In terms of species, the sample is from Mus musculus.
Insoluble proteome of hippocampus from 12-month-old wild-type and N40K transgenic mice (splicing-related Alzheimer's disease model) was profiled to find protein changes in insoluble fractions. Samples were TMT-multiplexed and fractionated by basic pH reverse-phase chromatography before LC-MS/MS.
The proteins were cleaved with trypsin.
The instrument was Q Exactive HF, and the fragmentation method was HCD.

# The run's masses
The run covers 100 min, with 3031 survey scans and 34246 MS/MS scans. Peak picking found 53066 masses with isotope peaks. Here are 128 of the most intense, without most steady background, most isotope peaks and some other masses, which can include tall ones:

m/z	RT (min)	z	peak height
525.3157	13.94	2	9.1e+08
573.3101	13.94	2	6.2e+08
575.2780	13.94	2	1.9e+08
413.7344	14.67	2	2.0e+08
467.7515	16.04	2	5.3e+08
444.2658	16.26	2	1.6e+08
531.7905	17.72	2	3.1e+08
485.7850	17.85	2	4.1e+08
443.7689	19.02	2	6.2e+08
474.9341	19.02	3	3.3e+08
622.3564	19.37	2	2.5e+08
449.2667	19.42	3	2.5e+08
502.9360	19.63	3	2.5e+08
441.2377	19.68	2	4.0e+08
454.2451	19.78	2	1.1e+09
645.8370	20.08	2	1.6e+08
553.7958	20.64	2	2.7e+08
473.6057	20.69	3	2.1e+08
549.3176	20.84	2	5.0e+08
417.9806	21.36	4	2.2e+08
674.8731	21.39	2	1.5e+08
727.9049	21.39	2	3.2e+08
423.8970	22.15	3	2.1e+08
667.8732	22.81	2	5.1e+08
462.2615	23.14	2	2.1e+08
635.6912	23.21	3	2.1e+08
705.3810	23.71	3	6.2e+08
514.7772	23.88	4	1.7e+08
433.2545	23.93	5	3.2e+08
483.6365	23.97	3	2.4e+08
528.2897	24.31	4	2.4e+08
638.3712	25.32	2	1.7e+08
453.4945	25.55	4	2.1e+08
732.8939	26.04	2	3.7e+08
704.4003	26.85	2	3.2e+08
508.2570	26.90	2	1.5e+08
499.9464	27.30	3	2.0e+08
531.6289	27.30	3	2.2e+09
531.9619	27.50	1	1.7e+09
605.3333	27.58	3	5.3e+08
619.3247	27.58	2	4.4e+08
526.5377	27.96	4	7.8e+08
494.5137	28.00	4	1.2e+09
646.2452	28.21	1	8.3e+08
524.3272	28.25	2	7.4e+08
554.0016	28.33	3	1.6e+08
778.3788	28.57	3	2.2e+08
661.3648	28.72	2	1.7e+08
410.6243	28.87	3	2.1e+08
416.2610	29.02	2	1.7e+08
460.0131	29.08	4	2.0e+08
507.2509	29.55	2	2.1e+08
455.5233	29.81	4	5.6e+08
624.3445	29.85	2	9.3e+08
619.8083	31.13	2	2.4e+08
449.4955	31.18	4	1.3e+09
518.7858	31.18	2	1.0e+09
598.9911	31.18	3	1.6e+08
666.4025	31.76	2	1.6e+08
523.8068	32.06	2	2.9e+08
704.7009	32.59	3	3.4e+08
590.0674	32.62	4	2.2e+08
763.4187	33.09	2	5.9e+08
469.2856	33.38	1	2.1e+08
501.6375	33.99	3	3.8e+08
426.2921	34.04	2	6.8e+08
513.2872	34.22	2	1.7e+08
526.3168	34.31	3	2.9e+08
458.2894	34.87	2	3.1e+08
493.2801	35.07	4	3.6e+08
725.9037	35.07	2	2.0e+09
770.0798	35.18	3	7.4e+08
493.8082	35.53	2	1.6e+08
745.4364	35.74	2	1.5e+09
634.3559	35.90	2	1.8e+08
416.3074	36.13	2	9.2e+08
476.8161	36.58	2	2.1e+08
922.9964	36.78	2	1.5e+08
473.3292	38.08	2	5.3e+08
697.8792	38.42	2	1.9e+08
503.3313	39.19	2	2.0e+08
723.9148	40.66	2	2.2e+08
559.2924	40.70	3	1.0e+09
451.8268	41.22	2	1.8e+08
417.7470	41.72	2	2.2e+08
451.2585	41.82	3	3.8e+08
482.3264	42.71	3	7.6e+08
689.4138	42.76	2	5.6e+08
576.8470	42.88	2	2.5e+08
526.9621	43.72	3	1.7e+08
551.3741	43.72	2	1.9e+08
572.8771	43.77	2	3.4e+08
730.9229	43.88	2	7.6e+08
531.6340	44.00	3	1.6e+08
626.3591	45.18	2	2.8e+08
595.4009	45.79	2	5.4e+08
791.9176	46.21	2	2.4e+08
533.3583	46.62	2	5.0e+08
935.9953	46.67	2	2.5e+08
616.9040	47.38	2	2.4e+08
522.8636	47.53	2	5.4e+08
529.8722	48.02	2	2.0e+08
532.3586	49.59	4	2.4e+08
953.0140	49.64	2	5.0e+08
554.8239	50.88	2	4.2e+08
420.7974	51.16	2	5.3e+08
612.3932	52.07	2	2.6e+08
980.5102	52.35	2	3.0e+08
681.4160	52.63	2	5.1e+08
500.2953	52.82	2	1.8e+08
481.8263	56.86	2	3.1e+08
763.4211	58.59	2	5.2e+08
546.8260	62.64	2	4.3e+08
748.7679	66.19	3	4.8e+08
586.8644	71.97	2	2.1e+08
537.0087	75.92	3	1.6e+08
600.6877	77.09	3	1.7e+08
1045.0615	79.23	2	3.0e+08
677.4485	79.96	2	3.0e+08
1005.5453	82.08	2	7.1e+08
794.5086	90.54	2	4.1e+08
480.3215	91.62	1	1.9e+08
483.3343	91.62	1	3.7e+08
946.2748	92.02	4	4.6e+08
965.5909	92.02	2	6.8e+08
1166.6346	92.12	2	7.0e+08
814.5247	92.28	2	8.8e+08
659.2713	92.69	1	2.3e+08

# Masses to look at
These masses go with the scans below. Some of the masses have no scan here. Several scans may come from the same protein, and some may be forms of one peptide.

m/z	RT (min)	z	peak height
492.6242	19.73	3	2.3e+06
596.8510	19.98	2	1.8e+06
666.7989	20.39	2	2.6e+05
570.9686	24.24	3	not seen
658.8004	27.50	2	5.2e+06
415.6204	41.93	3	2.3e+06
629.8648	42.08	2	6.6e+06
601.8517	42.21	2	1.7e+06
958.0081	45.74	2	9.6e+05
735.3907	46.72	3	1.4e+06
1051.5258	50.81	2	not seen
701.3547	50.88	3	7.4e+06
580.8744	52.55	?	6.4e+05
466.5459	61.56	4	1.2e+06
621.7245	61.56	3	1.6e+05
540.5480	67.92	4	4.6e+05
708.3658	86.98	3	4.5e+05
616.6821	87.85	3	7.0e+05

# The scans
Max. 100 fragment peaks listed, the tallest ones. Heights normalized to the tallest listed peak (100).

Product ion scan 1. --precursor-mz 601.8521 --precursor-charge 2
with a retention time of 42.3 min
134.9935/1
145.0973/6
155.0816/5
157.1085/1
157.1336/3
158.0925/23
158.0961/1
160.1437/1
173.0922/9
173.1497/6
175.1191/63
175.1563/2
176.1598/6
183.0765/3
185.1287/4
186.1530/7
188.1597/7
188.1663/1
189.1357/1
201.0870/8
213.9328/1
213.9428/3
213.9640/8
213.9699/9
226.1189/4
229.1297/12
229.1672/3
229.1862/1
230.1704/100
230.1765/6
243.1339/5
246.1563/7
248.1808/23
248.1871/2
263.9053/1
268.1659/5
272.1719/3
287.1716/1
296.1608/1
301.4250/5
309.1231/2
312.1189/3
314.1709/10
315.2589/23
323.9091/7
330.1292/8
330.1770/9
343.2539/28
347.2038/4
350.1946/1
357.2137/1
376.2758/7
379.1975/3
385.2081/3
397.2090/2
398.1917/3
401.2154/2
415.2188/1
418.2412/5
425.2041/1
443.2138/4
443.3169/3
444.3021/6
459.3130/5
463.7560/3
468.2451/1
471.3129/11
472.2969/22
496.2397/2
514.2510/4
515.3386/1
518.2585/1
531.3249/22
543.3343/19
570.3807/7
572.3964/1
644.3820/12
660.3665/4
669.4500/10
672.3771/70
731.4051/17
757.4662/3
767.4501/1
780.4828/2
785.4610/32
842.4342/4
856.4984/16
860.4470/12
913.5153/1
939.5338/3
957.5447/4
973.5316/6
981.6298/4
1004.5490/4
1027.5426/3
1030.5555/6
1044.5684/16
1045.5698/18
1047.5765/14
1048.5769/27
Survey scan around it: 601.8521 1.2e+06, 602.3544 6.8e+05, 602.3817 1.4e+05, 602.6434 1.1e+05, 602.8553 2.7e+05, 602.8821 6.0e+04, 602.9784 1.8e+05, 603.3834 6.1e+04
Labelled peaks: 175.1191 [y1], 246.1563 [y2], 347.2038 [y3], 418.2412 [y4], 531.3249 [y5], 660.3665 [y6], 731.4051 [y7], 860.4470 [y8], 343.2539 [b1], 472.2969 [b2], 543.3343 [b3], 672.3771 [b4], 785.4610 [b5], 856.4984 [b6], 957.5447 [b7], 157.1085 [y1-H2O], 158.0925 [y1-NH3], 229.1297 [y2-NH3], 330.1770 [y3-NH3], 401.2154 [y4-NH3], 842.4342 [y8-H2O], 767.4501 [b5-H2O], 939.5338 [b7-H2O], 315.2589 [a1], 444.3021 [a2], 515.3386 [a3], 644.3820 [a4], 757.4662 [a5], 145.0973 [internal AT-CO], 155.0816 [internal AT-H2O], 157.1336 [internal LA-CO], 173.0922 [internal AT], 183.0765 [internal EA-H2O], 185.1287 [internal LA], 201.0870 [internal EA], 243.1339 [internal EL], 296.1608 [internal AEL-H2O], 312.1189 [internal EAE-H2O], 314.1709 [internal AEL], 330.1292 [internal EAE], 357.2137 [internal LATA], 385.2081 [internal AELA], 415.2188 [internal ELAT], 443.2138 [internal EAEL], 230.1704 [cleaved tag]
Peptide: (+229.16)-LEAELATAR [confident, 99%]

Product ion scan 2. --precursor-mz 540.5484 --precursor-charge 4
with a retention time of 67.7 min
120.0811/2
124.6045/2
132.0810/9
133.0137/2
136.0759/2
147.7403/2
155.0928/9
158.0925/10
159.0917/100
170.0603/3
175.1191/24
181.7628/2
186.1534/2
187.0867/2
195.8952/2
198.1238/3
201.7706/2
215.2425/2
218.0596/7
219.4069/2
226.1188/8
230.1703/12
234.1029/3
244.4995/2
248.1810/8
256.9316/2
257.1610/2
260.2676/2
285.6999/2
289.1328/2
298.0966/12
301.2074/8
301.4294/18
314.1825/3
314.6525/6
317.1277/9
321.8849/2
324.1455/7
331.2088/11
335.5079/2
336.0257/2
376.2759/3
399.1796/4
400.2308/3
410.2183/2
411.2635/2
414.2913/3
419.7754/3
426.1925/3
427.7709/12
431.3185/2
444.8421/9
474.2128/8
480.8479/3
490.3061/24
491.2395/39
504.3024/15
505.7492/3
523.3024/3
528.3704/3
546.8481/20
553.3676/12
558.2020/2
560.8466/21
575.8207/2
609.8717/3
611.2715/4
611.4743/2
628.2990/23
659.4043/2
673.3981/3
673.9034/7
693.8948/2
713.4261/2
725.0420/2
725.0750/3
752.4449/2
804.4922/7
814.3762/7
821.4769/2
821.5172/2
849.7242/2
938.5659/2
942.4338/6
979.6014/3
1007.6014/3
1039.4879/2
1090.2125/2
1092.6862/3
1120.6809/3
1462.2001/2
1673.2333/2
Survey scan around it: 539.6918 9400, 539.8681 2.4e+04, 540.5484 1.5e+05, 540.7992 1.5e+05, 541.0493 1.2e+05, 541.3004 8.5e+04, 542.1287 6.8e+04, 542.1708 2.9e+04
Labelled peaks: 175.1191 [y1], 331.2088 [y3], 491.2395 [y4], 628.2990 [y5], 314.6525 [y5^2+], 814.3762 [y6], 942.4338 [y7], 1039.4879 [y8], 301.2074 [b1], 414.2913 [b2], 285.6999 [b3^2+], 821.5172 [b6], 411.2635 [b6^2+], 1007.6014 [b7], 504.3024 [b7^2+], 1120.6809 [b8], 560.8466 [b8^2+], 673.3981 [b10^2+], 158.0925 [y1-NH3], 257.1610 [y2-NH3], 314.1825 [y3-NH3], 474.2128 [y4-NH3], 611.2715 [y5-NH3], 399.1796 [y6-NH3^2+], 553.3676 [b3-NH3], 804.4922 [b6-NH3], 979.6014 [a7], 1092.6862 [a8], 198.1238 [internal PQ-CO], 218.0596 [internal C(+57.02)G], 226.1188 [internal PQ], 298.0966 [internal HC(+57.02)], 317.1277 [internal C(+57.02)GV], 324.1455 [internal WH], 159.0917 [imm(W)], 230.1703 [cleaved tag]
Peptide: (+229.16)-ALRPPGWLPQWHC(+57.02)GVR [confident, 99%]

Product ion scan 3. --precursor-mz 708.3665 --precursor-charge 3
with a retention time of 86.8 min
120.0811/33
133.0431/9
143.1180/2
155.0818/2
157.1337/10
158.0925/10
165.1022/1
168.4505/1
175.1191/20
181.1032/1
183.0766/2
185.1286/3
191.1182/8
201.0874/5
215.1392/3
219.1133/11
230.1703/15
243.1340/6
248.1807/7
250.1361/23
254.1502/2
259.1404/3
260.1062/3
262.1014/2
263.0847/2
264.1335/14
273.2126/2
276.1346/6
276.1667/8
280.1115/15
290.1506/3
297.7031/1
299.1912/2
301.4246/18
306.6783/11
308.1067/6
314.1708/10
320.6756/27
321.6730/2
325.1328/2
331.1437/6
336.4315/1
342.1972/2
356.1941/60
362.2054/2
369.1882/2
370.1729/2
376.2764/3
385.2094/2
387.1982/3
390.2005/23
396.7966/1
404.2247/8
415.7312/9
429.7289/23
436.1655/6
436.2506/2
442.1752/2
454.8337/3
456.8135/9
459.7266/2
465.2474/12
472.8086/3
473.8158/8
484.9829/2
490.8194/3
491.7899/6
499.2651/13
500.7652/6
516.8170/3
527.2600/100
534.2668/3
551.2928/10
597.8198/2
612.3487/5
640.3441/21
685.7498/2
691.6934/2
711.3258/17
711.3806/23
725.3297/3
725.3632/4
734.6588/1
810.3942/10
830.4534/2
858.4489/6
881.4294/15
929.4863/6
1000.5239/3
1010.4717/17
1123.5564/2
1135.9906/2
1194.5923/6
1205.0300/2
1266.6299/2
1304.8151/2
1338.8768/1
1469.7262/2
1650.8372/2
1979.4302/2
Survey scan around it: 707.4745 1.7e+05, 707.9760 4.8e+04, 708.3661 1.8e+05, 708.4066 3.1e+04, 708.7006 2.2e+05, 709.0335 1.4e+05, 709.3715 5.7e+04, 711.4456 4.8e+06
Labelled peaks: 175.1191 [y1], 276.1667 [y2], 404.2247 [y3], 551.2928 [y4], 711.3258 [y5], 810.3942 [y6], 881.4294 [y7], 1010.4717 [y8], 1123.5564 [y9], 1194.5923 [y10], 390.2005 [b1], 527.2600 [b2], 264.1335 [b2^2+], 640.3441 [b3], 320.6756 [b3^2+], 711.3806 [b4], 356.1941 [b4^2+], 858.4489 [b5], 429.7289 [b5^2+], 929.4863 [b6], 465.2474 [b6^2+], 1000.5239 [b7], 500.7652 [b7^2+], 158.0925 [y1-NH3], 259.1404 [y2-NH3], 387.1982 [y3-NH3], 534.2668 [y4-NH3], 362.2054 [a1], 499.2651 [a2], 612.3487 [a3], 830.4534 [a5], 157.1337 [internal IA-CO], 183.0766 [internal EA-H2O], 185.1286 [internal IA], 191.1182 [internal AF-CO], 201.0874 [internal EA], 215.1392 [internal LE-CO], 219.1133 [internal AF], 243.1340 [internal LE], 260.1062 [internal VC(+57.02)], 276.1346 [internal FQ], 280.1115 [internal C(+57.02)F-CO], 290.1506 [internal AFA], 308.1067 [internal C(+57.02)F], 314.1708 [internal ALE], 331.1437 [internal AVC(+57.02)], 385.2094 [internal AALE], 436.1655 [internal C(+57.02)FQ], 120.0811 [imm(F)], 133.0431 [imm(C(cam))], 230.1703 [cleaved tag]
Peptide: (+229.16)-C(+57.02)HIAFAALEAVC(+57.02)FQTR [confident, 99%]

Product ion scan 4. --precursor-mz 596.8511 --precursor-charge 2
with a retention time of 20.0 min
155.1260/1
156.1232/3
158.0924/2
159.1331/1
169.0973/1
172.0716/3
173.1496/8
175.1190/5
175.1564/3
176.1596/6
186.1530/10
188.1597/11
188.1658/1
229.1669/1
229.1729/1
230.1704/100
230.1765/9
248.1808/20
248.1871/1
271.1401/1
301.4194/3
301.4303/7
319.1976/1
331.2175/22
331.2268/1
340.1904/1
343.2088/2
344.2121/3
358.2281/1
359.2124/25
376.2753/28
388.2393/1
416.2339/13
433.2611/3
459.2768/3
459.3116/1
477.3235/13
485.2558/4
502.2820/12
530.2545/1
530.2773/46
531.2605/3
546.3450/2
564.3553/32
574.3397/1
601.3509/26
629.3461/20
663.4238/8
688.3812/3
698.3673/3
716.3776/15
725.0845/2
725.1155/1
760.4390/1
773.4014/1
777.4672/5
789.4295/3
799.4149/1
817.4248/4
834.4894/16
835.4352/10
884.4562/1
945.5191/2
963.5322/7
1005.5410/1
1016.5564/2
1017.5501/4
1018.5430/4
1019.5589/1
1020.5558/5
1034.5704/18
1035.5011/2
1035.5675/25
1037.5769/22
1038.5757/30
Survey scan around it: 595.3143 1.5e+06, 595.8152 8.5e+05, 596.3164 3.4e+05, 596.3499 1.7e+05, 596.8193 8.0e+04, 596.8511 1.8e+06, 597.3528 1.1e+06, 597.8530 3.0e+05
Labelled peaks: 376.2753 [y1], 477.3235 [y2], 564.3553 [y3], 663.4238 [y4], 777.4672 [y5], 834.4894 [y6], 359.2124 [b1], 416.2339 [b2], 530.2773 [b3], 629.3461 [b4], 716.3776 [b5], 817.4248 [b6], 459.3116 [y2-H2O], 546.3450 [y3-H2O], 760.4390 [y5-NH3], 698.3673 [b5-H2O], 799.4149 [b6-H2O], 331.2175 [a1], 388.2393 [a2], 502.2820 [a3], 601.3509 [a4], 688.3812 [a5], 789.4295 [a6], 172.0716 [internal GN], 271.1401 [internal GNV], 230.1704 [cleaved tag]
Peptide: (+229.16)-EGNVSTK(+229.16) [confident, 99%]

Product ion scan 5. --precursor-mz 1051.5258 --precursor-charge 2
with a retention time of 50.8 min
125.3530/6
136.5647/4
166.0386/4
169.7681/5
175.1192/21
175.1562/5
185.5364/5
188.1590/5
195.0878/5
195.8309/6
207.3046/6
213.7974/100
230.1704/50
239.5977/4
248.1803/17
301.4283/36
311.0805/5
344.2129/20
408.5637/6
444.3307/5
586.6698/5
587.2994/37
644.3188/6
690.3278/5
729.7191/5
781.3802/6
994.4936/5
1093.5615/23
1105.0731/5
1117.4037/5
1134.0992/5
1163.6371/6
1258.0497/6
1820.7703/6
Labelled peaks: 175.1192 [y1], 994.4936 [y8], 1093.5615 [y9], 344.2129 [b1], 587.2994 [b3], 644.3188 [b4], 781.3802 [b5], 230.1704 [cleaved tag]
Peptide: (+229.16)-NQDGHIDVSEIQQSFR [fairly confident, 90%]

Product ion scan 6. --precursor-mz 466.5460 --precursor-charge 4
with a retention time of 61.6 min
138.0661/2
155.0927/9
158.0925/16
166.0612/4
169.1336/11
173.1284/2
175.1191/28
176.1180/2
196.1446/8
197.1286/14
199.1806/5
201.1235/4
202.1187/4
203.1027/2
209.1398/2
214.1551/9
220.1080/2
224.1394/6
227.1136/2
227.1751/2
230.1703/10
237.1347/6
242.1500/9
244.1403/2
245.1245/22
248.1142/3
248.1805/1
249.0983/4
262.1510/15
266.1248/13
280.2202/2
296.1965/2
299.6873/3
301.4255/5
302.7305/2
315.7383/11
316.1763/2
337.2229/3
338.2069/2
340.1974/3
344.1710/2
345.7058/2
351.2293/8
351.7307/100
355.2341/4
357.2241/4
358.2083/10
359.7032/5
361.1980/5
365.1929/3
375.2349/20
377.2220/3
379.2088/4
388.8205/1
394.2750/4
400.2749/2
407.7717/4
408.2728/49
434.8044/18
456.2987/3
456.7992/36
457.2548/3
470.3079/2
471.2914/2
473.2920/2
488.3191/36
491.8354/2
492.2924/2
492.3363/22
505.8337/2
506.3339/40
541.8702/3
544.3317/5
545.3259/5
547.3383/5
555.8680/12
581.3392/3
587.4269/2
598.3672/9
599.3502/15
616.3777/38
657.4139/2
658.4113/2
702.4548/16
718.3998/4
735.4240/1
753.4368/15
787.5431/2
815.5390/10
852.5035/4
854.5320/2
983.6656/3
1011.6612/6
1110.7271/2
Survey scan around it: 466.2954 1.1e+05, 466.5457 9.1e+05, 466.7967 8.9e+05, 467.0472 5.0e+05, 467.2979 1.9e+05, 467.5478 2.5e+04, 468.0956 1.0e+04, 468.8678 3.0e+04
Labelled peaks: 175.1191 [y1], 262.1510 [y2], 375.2349 [y3], 488.3191 [y4], 616.3777 [y5], 753.4368 [y6], 377.2220 [y6^2+], 852.5035 [y7], 587.4269 [b1], 702.4548 [b2], 351.7307 [b2^2+], 815.5390 [b3], 408.2728 [b3^2+], 456.7992 [b4^2+], 1011.6612 [b5], 506.3339 [b5^2+], 1110.7271 [b6], 555.8680 [b6^2+], 158.0925 [y1-NH3], 244.1403 [y2-H2O], 245.1245 [y2-NH3], 357.2241 [y3-H2O], 358.2083 [y3-NH3], 470.3079 [y4-H2O], 471.2914 [y4-NH3], 598.3672 [y5-H2O], 599.3502 [y5-NH3], 299.6873 [y5-H2O^2+], 735.4240 [y6-H2O], 787.5431 [a3], 983.6656 [a5], 169.1336 [internal PV-CO], 173.1284 [internal LS-CO], 197.1286 [internal PV], 199.1806 [internal LL-CO], 201.1235 [internal LS], 209.1398 [internal VH-CO], 214.1551 [internal QL-CO], 227.1751 [internal LL], 237.1347 [internal VH], 242.1500 [internal QL], 266.1248 [internal HQ], 296.1965 [internal PVV], 355.2341 [internal QLL], 365.1929 [internal VHQ], 379.2088 [internal HQL], 492.2924 [internal HQLL], 230.1703 [cleaved tag]
Peptide: (+229.16)-K(+229.16)DIPVVHQLLSR [confident, 99%]

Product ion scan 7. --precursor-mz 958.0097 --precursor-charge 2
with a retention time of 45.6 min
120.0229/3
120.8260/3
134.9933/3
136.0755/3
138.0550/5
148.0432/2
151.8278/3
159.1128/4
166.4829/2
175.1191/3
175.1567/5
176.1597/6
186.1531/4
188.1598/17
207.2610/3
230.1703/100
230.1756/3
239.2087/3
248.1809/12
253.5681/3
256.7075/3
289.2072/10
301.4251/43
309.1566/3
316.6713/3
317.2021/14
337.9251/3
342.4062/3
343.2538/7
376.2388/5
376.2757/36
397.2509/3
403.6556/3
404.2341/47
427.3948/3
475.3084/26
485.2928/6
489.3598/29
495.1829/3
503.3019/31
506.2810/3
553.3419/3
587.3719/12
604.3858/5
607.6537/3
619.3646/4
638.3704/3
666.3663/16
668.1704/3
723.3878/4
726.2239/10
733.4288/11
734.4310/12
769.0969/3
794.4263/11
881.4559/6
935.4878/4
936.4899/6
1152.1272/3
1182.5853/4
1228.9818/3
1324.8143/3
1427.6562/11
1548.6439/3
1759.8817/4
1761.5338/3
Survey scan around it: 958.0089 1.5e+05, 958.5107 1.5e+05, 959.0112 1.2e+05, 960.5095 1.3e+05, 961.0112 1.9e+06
Labelled peaks: 376.2757 [y1], 489.3598 [y2], 604.3858 [y3], 733.4288 [y4], 935.4878 [y6], 317.2021 [b1], 404.2341 [b2], 503.3019 [b3], 666.3663 [b4], 723.3878 [b5], 794.4263 [b6], 881.4559 [b7], 1182.5853 [b10], 485.2928 [b3-H2O], 289.2072 [a1], 376.2388 [a2], 475.3084 [a3], 638.3704 [a4], 136.0755 [imm(Y)], 230.1703 [cleaved tag]
Peptide: (+229.16)-SSVYGASVSDEDLK(+229.16) [confident, 99%]

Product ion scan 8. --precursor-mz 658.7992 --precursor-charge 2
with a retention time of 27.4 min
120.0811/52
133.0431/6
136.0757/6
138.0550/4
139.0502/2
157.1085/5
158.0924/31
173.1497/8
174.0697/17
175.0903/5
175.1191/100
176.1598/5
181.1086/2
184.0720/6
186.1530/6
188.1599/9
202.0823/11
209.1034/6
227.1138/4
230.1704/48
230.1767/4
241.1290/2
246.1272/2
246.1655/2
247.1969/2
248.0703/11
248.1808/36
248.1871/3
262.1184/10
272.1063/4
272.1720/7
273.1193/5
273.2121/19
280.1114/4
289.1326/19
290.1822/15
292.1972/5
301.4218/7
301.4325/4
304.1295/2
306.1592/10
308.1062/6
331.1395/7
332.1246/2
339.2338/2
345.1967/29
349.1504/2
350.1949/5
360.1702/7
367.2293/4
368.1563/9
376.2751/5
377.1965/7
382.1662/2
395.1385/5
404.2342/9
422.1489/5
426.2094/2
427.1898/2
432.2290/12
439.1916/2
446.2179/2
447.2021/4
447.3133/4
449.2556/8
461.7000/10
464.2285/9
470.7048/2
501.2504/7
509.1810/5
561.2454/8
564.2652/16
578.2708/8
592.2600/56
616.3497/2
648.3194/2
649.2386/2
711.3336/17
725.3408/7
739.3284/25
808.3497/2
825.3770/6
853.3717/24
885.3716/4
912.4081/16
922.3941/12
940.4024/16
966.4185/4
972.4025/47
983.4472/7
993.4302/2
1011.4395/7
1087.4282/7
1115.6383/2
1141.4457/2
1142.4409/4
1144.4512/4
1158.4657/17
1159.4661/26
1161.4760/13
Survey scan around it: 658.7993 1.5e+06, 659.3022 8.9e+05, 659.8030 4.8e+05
Labelled peaks: 175.1191 [y1], 306.1592 [y2], 377.1965 [y3], 464.2285 [y4], 578.2708 [y5], 725.3408 [y6], 885.3716 [y7], 972.4025 [y8], 345.1967 [b1], 432.2290 [b2], 592.2600 [b3], 739.3284 [b4], 853.3717 [b5], 940.4024 [b6], 1011.4395 [b7], 157.1085 [y1-H2O], 158.0924 [y1-NH3], 289.1326 [y2-NH3], 360.1702 [y3-NH3], 446.2179 [y4-H2O], 447.2021 [y4-NH3], 561.2454 [y5-NH3], 922.3941 [b6-H2O], 993.4302 [b7-H2O], 404.2342 [a2], 564.2652 [a3], 711.3336 [a4], 825.3770 [a5], 912.4081 [a6], 983.4472 [a7], 184.0720 [internal NS-H2O], 202.0823 [internal NS], 248.0703 [internal SC(+57.02)], 262.1184 [internal FN], 273.1193 [internal NSA], 280.1114 [internal C(+57.02)F-CO], 308.1062 [internal C(+57.02)F], 331.1395 [internal FNS-H2O], 349.1504 [internal FNS], 395.1385 [internal SC(+57.02)F], 422.1489 [internal C(+57.02)FN], 509.1810 [internal SC(+57.02)FN], 120.0811 [imm(F)], 133.0431 [imm(C(cam))], 230.1704 [cleaved tag]
Peptide: (+229.16)-DSC(+57.02)FNSAMR [confident, 99%]

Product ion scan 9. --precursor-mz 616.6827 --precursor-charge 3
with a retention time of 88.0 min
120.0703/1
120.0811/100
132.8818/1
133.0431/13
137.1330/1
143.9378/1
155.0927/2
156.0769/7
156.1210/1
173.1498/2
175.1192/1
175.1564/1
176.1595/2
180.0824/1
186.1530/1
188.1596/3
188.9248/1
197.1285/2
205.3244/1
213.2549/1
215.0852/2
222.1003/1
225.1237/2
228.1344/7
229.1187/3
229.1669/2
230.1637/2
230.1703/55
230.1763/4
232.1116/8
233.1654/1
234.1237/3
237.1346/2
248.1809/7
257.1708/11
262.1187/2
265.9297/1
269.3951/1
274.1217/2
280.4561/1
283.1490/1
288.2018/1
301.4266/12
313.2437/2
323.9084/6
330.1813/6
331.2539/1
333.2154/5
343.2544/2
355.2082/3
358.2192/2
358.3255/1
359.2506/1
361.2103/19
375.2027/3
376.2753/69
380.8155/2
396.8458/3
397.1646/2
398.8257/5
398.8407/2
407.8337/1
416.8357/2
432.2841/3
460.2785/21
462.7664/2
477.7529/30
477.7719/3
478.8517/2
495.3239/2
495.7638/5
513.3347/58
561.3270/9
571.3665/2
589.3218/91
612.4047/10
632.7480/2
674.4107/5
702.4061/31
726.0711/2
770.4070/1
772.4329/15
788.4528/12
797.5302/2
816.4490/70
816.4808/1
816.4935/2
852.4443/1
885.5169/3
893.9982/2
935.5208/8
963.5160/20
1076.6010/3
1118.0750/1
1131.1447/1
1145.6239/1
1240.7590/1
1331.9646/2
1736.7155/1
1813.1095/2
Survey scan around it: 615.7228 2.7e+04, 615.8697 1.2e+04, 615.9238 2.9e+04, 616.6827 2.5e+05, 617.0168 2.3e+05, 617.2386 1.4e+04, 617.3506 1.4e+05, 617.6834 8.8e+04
Labelled peaks: 376.2753 [y1], 513.3347 [y2], 257.1708 [y2^2+], 612.4047 [y3], 772.4329 [y4], 885.5169 [y5], 361.2103 [b1], 460.2785 [b2], 589.3218 [b3], 702.4061 [b4], 816.4490 [b5], 963.5160 [b6], 1076.6010 [b7], 359.2506 [y1-NH3], 495.3239 [y2-H2O], 333.2154 [a1], 432.2841 [a2], 561.3270 [a3], 674.4107 [a4], 788.4528 [a5], 935.5208 [a6], 228.1344 [internal IN], 229.1187 [internal VE], 234.1237 [internal NF-CO], 237.1346 [internal VH], 262.1187 [internal NF], 274.1217 [internal LC(+57.02)], 375.2027 [internal INF], 397.1646 [internal C(+57.02)VH], 120.0811 [imm(F)], 133.0431 [imm(C(cam))], 230.1703 [cleaved tag]
Peptide: (+229.16)-MVEINFLC(+57.02)VHK(+229.16) [confident, 99%]

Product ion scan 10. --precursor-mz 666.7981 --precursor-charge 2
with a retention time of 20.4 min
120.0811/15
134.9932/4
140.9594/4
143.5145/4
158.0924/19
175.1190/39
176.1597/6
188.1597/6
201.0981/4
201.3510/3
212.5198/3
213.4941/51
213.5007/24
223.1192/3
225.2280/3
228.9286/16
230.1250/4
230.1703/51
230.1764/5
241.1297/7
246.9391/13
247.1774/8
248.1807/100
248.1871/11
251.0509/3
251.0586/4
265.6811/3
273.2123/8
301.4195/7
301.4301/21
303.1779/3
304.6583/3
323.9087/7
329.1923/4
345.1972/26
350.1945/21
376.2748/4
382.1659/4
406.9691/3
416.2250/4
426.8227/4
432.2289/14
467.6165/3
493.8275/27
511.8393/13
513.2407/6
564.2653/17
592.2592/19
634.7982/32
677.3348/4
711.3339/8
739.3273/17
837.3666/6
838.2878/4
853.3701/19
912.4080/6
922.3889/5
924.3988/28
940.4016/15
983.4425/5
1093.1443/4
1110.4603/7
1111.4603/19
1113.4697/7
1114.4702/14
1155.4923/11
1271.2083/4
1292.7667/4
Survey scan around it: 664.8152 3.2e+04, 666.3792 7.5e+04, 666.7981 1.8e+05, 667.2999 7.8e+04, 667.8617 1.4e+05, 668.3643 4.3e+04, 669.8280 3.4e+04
Against scan 8, the neutral mass is about 16.00 Da heavier. The peaks in common include scan 8's b1, b2, b3, b4, b5, b6 and y1.
Labelled peaks: 175.1190 [y1], 345.1972 [b1], 432.2289 [b2], 592.2592 [b3], 739.3273 [b4], 853.3701 [b5], 940.4016 [b6], 158.0924 [y1-NH3], 329.1923 [y3-CH4SO], 416.2250 [y4-CH4SO], 677.3348 [y6-CH4SO], 837.3666 [y7-CH4SO], 924.3988 [y8-CH4SO], 922.3889 [b6-H2O], 564.2653 [a3], 711.3339 [a4], 912.4080 [a6], 634.7982 [precursor-CH4SO^2+], 120.0811 [imm(F)], 230.1703 [cleaved tag]
Peptide: (+229.16)-DSC(+57.02)FNSAM(+15.99)R [confident, 99%]

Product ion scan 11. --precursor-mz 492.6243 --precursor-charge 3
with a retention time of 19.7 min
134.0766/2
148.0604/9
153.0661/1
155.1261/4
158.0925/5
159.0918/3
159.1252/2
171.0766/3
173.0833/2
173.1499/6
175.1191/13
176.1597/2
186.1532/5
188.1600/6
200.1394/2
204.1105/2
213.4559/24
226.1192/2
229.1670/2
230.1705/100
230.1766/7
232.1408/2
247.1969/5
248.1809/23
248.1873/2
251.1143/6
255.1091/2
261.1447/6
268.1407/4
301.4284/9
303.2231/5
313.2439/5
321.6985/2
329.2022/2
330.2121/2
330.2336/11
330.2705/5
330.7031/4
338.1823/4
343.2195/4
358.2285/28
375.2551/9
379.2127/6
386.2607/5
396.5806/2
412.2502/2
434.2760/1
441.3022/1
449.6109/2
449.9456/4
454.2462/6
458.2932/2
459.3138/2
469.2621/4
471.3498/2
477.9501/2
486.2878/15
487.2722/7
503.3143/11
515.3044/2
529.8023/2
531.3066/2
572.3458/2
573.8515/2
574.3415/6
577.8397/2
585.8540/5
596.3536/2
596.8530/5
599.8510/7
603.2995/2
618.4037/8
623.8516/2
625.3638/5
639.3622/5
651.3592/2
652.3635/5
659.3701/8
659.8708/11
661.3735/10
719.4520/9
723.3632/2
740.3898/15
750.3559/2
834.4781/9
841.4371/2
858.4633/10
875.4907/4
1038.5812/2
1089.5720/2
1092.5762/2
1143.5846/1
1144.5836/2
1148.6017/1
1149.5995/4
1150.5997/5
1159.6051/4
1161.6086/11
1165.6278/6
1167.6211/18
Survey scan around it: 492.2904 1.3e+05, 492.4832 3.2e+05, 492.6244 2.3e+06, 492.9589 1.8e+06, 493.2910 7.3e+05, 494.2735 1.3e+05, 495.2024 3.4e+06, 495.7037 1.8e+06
Labelled peaks: 148.0604 [y1], 261.1447 [y2], 618.4037 [y3], 719.4520 [y4], 834.4781 [y5], 358.2285 [b1], 486.2878 [b2], 321.6985 [b3^2+], 379.2127 [b4^2+], 858.4633 [b5], 469.2621 [b2-NH3], 625.3638 [b3-NH3], 740.3898 [b4-NH3], 841.4371 [b5-NH3], 599.8510 [b6-NH3^2+], 330.2336 [a1], 458.2932 [a2], 574.3415 [internal DTK(+229.16)], 230.1705 [cleaved tag]
Peptide: (+229.16)-QQRDTK(+229.16)LE [confident, 99%]

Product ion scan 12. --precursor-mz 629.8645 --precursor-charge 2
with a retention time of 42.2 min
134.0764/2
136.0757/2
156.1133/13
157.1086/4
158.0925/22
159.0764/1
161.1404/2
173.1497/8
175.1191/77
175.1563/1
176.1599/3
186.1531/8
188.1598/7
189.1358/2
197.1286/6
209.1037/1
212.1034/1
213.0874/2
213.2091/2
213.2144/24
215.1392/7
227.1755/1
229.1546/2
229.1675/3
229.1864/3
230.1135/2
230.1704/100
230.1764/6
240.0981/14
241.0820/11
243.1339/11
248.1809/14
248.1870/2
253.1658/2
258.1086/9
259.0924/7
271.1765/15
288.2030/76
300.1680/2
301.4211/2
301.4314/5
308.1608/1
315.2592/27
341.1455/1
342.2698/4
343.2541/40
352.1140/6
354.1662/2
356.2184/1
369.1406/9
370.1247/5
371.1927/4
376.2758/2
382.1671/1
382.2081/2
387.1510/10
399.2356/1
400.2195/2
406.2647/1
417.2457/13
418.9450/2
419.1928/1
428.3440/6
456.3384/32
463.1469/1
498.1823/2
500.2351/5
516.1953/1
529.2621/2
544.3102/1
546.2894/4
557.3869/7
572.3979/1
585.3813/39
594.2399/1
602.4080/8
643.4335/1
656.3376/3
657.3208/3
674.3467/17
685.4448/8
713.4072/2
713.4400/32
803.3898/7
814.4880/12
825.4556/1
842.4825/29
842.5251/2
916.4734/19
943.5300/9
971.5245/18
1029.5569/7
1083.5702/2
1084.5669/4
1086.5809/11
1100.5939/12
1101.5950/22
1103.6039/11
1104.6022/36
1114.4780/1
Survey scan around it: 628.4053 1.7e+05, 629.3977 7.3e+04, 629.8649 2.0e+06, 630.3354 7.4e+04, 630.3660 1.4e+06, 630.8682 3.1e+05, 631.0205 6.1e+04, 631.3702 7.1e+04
Labelled peaks: 175.1191 [y1], 288.2030 [y2], 417.2457 [y3], 546.2894 [y4], 674.3467 [y5], 803.3898 [y6], 916.4734 [y7], 343.2541 [b1], 456.3384 [b2], 585.3813 [b3], 713.4400 [b4], 842.4825 [b5], 971.5245 [b6], 157.1086 [y1-H2O], 158.0925 [y1-NH3], 271.1765 [y2-NH3], 399.2356 [y3-H2O], 400.2195 [y3-NH3], 529.2621 [y4-NH3], 656.3376 [y5-H2O], 657.3208 [y5-NH3], 825.4556 [b5-NH3], 315.2592 [a1], 428.3440 [a2], 557.3869 [a3], 685.4448 [a4], 814.4880 [a5], 943.5300 [a6], 215.1392 [internal LE-CO], 230.1135 [internal EQ-CO], 240.0981 [internal EQ-H2O], 241.0820 [internal EE-H2O], 243.1339 [internal LE], 258.1086 [internal EQ], 259.0924 [internal EE], 369.1406 [internal EQE-H2O], 371.1927 [internal LEQ], 387.1510 [internal EQE], 500.2351 [internal LEQE], 516.1953 [internal EQEE], 230.1704 [cleaved tag]
Peptide: (+229.16)-LLEQEEIR [confident, 99%]

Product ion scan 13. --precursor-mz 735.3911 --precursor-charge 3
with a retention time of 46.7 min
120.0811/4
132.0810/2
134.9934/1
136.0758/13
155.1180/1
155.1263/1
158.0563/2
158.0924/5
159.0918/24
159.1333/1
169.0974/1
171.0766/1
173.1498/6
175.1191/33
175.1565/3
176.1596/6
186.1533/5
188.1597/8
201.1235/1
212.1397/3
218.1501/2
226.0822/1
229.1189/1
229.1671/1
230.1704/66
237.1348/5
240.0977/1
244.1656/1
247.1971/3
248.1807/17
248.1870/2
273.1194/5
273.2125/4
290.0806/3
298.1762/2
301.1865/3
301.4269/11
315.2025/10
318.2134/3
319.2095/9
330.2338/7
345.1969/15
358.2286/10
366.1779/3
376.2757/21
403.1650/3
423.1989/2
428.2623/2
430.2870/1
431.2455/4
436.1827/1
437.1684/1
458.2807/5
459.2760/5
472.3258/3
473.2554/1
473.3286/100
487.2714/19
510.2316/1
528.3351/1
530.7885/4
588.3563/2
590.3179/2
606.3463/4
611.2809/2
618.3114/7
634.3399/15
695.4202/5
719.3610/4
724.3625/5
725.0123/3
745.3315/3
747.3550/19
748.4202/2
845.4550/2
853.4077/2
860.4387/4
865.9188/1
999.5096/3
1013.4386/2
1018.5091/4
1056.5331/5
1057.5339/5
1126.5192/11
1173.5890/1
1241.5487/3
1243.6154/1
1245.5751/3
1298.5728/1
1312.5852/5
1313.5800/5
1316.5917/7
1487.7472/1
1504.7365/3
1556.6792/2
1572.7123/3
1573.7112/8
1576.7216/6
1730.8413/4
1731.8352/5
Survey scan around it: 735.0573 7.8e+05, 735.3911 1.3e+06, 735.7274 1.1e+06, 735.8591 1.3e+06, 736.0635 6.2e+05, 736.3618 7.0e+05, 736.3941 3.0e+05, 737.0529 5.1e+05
Labelled peaks: 376.2757 [y1], 473.3286 [y2], 588.3563 [y3], 845.4550 [y5], 358.2286 [b1], 487.2714 [b2], 634.3399 [b3], 1487.7472 [b10], 1730.8413 [b12], 865.9188 [b12^2+], 999.5096 [b6-NH3], 1056.5331 [b7-NH3], 330.2338 [a1], 459.2760 [a2], 606.3463 [a3], 120.0811 [imm(F)], 159.0918 [imm(W)], 230.1704 [cleaved tag], 1057.5339 [b7-NH3 isotope], 1731.8352 [b12 isotope]
Peptide: (+229.16)-QEFPREGWVEQDPK(+229.16) via the M+1 peak [confident, 99%]

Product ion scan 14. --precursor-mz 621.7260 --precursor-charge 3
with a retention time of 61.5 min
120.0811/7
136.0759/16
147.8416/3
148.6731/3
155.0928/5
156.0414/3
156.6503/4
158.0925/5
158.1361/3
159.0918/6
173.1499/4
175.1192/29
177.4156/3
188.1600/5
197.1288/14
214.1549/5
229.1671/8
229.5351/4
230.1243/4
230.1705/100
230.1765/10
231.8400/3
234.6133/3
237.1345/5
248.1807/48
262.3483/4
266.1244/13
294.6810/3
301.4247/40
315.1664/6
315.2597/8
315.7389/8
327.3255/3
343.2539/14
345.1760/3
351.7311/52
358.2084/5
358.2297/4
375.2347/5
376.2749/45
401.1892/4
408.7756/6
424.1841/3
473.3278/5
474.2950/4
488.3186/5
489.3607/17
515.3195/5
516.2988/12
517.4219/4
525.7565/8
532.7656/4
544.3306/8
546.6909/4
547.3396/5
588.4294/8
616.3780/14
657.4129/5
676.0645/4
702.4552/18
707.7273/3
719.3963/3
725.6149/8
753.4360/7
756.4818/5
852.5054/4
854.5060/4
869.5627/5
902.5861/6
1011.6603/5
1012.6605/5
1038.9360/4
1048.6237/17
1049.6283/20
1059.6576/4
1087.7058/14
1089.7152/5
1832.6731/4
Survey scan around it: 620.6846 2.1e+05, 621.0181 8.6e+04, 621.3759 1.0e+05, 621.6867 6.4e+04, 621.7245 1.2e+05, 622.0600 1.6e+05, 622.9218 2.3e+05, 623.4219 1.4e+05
The same neutral mass as scan 6, in a different charge state and at about the same time. Recurring here: scan 6's b2^2+, b5, y1, y3, y4, y5, y6 and y7.
Labelled peaks: 175.1192 [y1], 375.2347 [y3], 488.3186 [y4], 616.3780 [y5], 753.4360 [y6], 852.5054 [y7], 1048.6237 [y9], 702.4552 [b2], 351.7311 [b2^2+], 1011.6603 [b5], 158.0925 [y1-NH3], 358.2084 [y3-NH3], 516.2988 [y9-NH3^2+], 230.1705 [cleaved tag], 1012.6605 [b5 isotope], 1049.6283 [y9 isotope]
Peptide: (+229.16)-K(+229.16)DIPVVHQLLSR [confident, 99%]

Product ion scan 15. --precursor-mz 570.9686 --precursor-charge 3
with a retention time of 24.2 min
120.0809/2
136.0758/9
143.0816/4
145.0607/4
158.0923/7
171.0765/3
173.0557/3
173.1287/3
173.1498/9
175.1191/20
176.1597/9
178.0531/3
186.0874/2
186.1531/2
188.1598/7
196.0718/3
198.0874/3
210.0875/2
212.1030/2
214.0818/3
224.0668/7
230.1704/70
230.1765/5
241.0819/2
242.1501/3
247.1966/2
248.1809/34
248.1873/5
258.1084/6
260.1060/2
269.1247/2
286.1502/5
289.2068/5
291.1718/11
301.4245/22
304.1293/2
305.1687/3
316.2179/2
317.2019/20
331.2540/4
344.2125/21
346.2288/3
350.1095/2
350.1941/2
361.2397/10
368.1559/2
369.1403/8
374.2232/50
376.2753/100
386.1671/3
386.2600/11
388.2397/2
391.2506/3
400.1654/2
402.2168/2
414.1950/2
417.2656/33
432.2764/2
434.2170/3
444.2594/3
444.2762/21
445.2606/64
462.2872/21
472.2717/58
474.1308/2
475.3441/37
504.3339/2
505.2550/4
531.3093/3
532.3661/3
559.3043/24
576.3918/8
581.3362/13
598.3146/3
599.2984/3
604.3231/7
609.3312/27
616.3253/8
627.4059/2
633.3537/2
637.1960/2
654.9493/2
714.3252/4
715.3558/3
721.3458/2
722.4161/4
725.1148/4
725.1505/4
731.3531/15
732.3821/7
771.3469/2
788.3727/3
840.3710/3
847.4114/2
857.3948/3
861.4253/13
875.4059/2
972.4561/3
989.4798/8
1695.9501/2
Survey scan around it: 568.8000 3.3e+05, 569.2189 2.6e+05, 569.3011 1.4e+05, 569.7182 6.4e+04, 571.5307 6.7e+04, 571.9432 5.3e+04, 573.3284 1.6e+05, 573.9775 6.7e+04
Labelled peaks: 175.1191 [y1], 434.2170 [y3], 505.2550 [y4], 604.3231 [y5], 732.3821 [y6], 861.4253 [y7], 989.4798 [y8], 344.2125 [b1], 472.2717 [b2], 609.3312 [b3], 305.1687 [b3^2+], 722.4161 [b4], 158.0923 [y1-NH3], 286.1502 [y2-NH3], 715.3558 [y6-NH3], 972.4561 [y8-NH3], 316.2179 [a1], 444.2762 [a2], 581.3362 [a3], 368.1559 [internal QEQ-H2O], 386.1671 [internal QEQ], 230.1704 [cleaved tag]
Peptide: (+229.16)-NQHLQEQVAMQR [confident, 99%]

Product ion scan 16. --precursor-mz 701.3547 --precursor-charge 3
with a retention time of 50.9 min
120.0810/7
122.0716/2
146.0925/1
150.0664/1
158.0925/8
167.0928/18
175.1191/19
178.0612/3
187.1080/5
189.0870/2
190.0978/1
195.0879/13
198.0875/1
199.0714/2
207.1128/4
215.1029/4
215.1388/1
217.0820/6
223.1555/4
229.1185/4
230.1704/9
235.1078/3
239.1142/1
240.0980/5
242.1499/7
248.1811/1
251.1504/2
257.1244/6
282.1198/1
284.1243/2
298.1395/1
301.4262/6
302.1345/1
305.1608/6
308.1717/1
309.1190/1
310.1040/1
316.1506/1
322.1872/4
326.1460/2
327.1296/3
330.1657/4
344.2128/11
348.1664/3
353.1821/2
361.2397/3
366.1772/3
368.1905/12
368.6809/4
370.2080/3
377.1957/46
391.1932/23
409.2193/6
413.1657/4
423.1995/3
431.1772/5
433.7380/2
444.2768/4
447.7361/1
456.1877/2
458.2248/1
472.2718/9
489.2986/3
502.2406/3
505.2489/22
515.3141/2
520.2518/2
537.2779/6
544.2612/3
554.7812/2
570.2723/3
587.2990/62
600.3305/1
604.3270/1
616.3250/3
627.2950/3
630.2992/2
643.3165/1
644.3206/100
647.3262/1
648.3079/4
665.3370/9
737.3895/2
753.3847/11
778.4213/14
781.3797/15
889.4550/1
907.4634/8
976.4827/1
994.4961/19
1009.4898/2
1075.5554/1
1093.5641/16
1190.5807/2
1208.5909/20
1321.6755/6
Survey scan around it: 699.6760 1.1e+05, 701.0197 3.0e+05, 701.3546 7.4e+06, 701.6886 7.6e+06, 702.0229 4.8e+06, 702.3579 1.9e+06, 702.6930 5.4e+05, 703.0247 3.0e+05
Same neutral mass as scan 5, in a different charge state and at about the same time. Shared peaks include scan 5's b1, b3, b4, b5, y1, y8 and y9.
Labelled peaks: 175.1191 [y1], 322.1872 [y2], 409.2193 [y3], 537.2779 [y4], 665.3370 [y5], 778.4213 [y6], 907.4634 [y7], 994.4961 [y8], 1093.5641 [y9], 1208.5909 [y10], 1321.6755 [y11], 344.2128 [b1], 472.2718 [b2], 587.2990 [b3], 644.3206 [b4], 781.3797 [b5], 391.1932 [b5^2+], 447.7361 [b6^2+], 1009.4898 [b7], 505.2489 [b7^2+], 554.7812 [b8^2+], 158.0925 [y1-NH3], 305.1608 [y2-NH3], 520.2518 [y4-NH3], 647.3262 [y5-H2O], 648.3079 [y5-NH3], 889.4550 [y7-H2O], 976.4827 [y8-H2O], 1075.5554 [y9-H2O], 1190.5807 [y10-H2O], 570.2723 [b3-NH3], 627.2950 [b4-NH3], 444.2768 [a2], 616.3250 [a4], 753.3847 [a5], 167.0928 [internal GH-CO], 187.1080 [internal VS], 189.0870 [internal SE-CO], 195.0879 [internal GH], 199.0714 [internal SE-H2O], 207.1128 [internal SF-CO], 215.1029 [internal DV], 217.0820 [internal SE], 223.1555 [internal HI-CO], 229.1185 [internal ID], 235.1078 [internal SF], 242.1499 [internal IQ], 251.1504 [internal HI], 257.1244 [internal QQ], 284.1243 [internal DVS-H2O], 298.1395 [internal VSE-H2O], 302.1345 [internal DVS], 308.1717 [internal GHI], 316.1506 [internal VSE], 330.1657 [internal SEI], 366.1772 [internal HID], 370.2080 [internal IQQ], 423.1995 [internal DGHI], 431.1772 [internal DVSE], 458.2248 [internal SEIQ], 120.0810 [imm(F)], 230.1704 [cleaved tag]
Peptide: (+229.16)-NQDGHIDVSEIQQSFR [confident, 99%]

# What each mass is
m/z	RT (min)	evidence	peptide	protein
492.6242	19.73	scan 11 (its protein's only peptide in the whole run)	(+229.16)-QQRDTK(+229.16)LE	Gpi (rests on one peptide)
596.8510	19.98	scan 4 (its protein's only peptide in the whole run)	(+229.16)-EGNVSTK(+229.16)	Rftn1 (rests on one peptide)
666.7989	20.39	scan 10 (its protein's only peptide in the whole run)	(+229.16)-DSC(+57.02)FNSAM(+15.99)R	Il1rap (rests on one peptide)
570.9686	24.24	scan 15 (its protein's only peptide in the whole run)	(+229.16)-NQHLQEQVAMQR	Kifc3 (rests on one peptide)
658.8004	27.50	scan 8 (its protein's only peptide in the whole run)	(+229.16)-DSC(+57.02)FNSAMR	Il1rap (rests on one peptide)
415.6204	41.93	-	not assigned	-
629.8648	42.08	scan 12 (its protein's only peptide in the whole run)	(+229.16)-LLEQEEIR	Krt222 (or a close relative) (rests on one peptide)
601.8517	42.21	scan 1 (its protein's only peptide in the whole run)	(+229.16)-LEAELATAR	Amot (rests on one peptide)
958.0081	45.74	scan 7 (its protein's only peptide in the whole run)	(+229.16)-SSVYGASVSDEDLK(+229.16)	Chchd3 (rests on one peptide)
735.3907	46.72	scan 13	(+229.16)-QEFPREGWVEQDPK(+229.16) via the M+1 peak	Gk
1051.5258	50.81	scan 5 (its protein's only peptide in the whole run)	(+229.16)-NQDGHIDVSEIQQSFR	Slc25a23 (rests on one peptide)
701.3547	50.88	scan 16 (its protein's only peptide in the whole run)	(+229.16)-NQDGHIDVSEIQQSFR	Slc25a23 (rests on one peptide)
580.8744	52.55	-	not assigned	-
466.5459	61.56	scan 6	(+229.16)-K(+229.16)DIPVVHQLLSR	Nmt1
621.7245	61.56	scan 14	(+229.16)-K(+229.16)DIPVVHQLLSR	Nmt1
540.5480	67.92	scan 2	(+229.16)-ALRPPGWLPQWHC(+57.02)GVR	Nmt1
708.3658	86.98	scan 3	(+229.16)-C(+57.02)HIAFAALEAVC(+57.02)FQTR	Gk (or a close relative)
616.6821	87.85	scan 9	(+229.16)-MVEINFLC(+57.02)VHK(+229.16)	Nmt1 (or a close relative)

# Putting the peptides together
- Scans 2, 6, 9 and 14: 3 peptides of Glycylpeptide N-tetradecanoyltransferase 1 (Nmt1, O70310). These scans cover residues 200-215, 242-252 and 344-355 of its 496 residues. 1 of the peptides could also come from a close relative.
- Scans 3 and 13: 2 peptides of Glycerol kinase (Gk, Q64516). These scans cover residues 45-58 and 396-411 of its 559 residues. 1 of the peptides could also come from a close relative.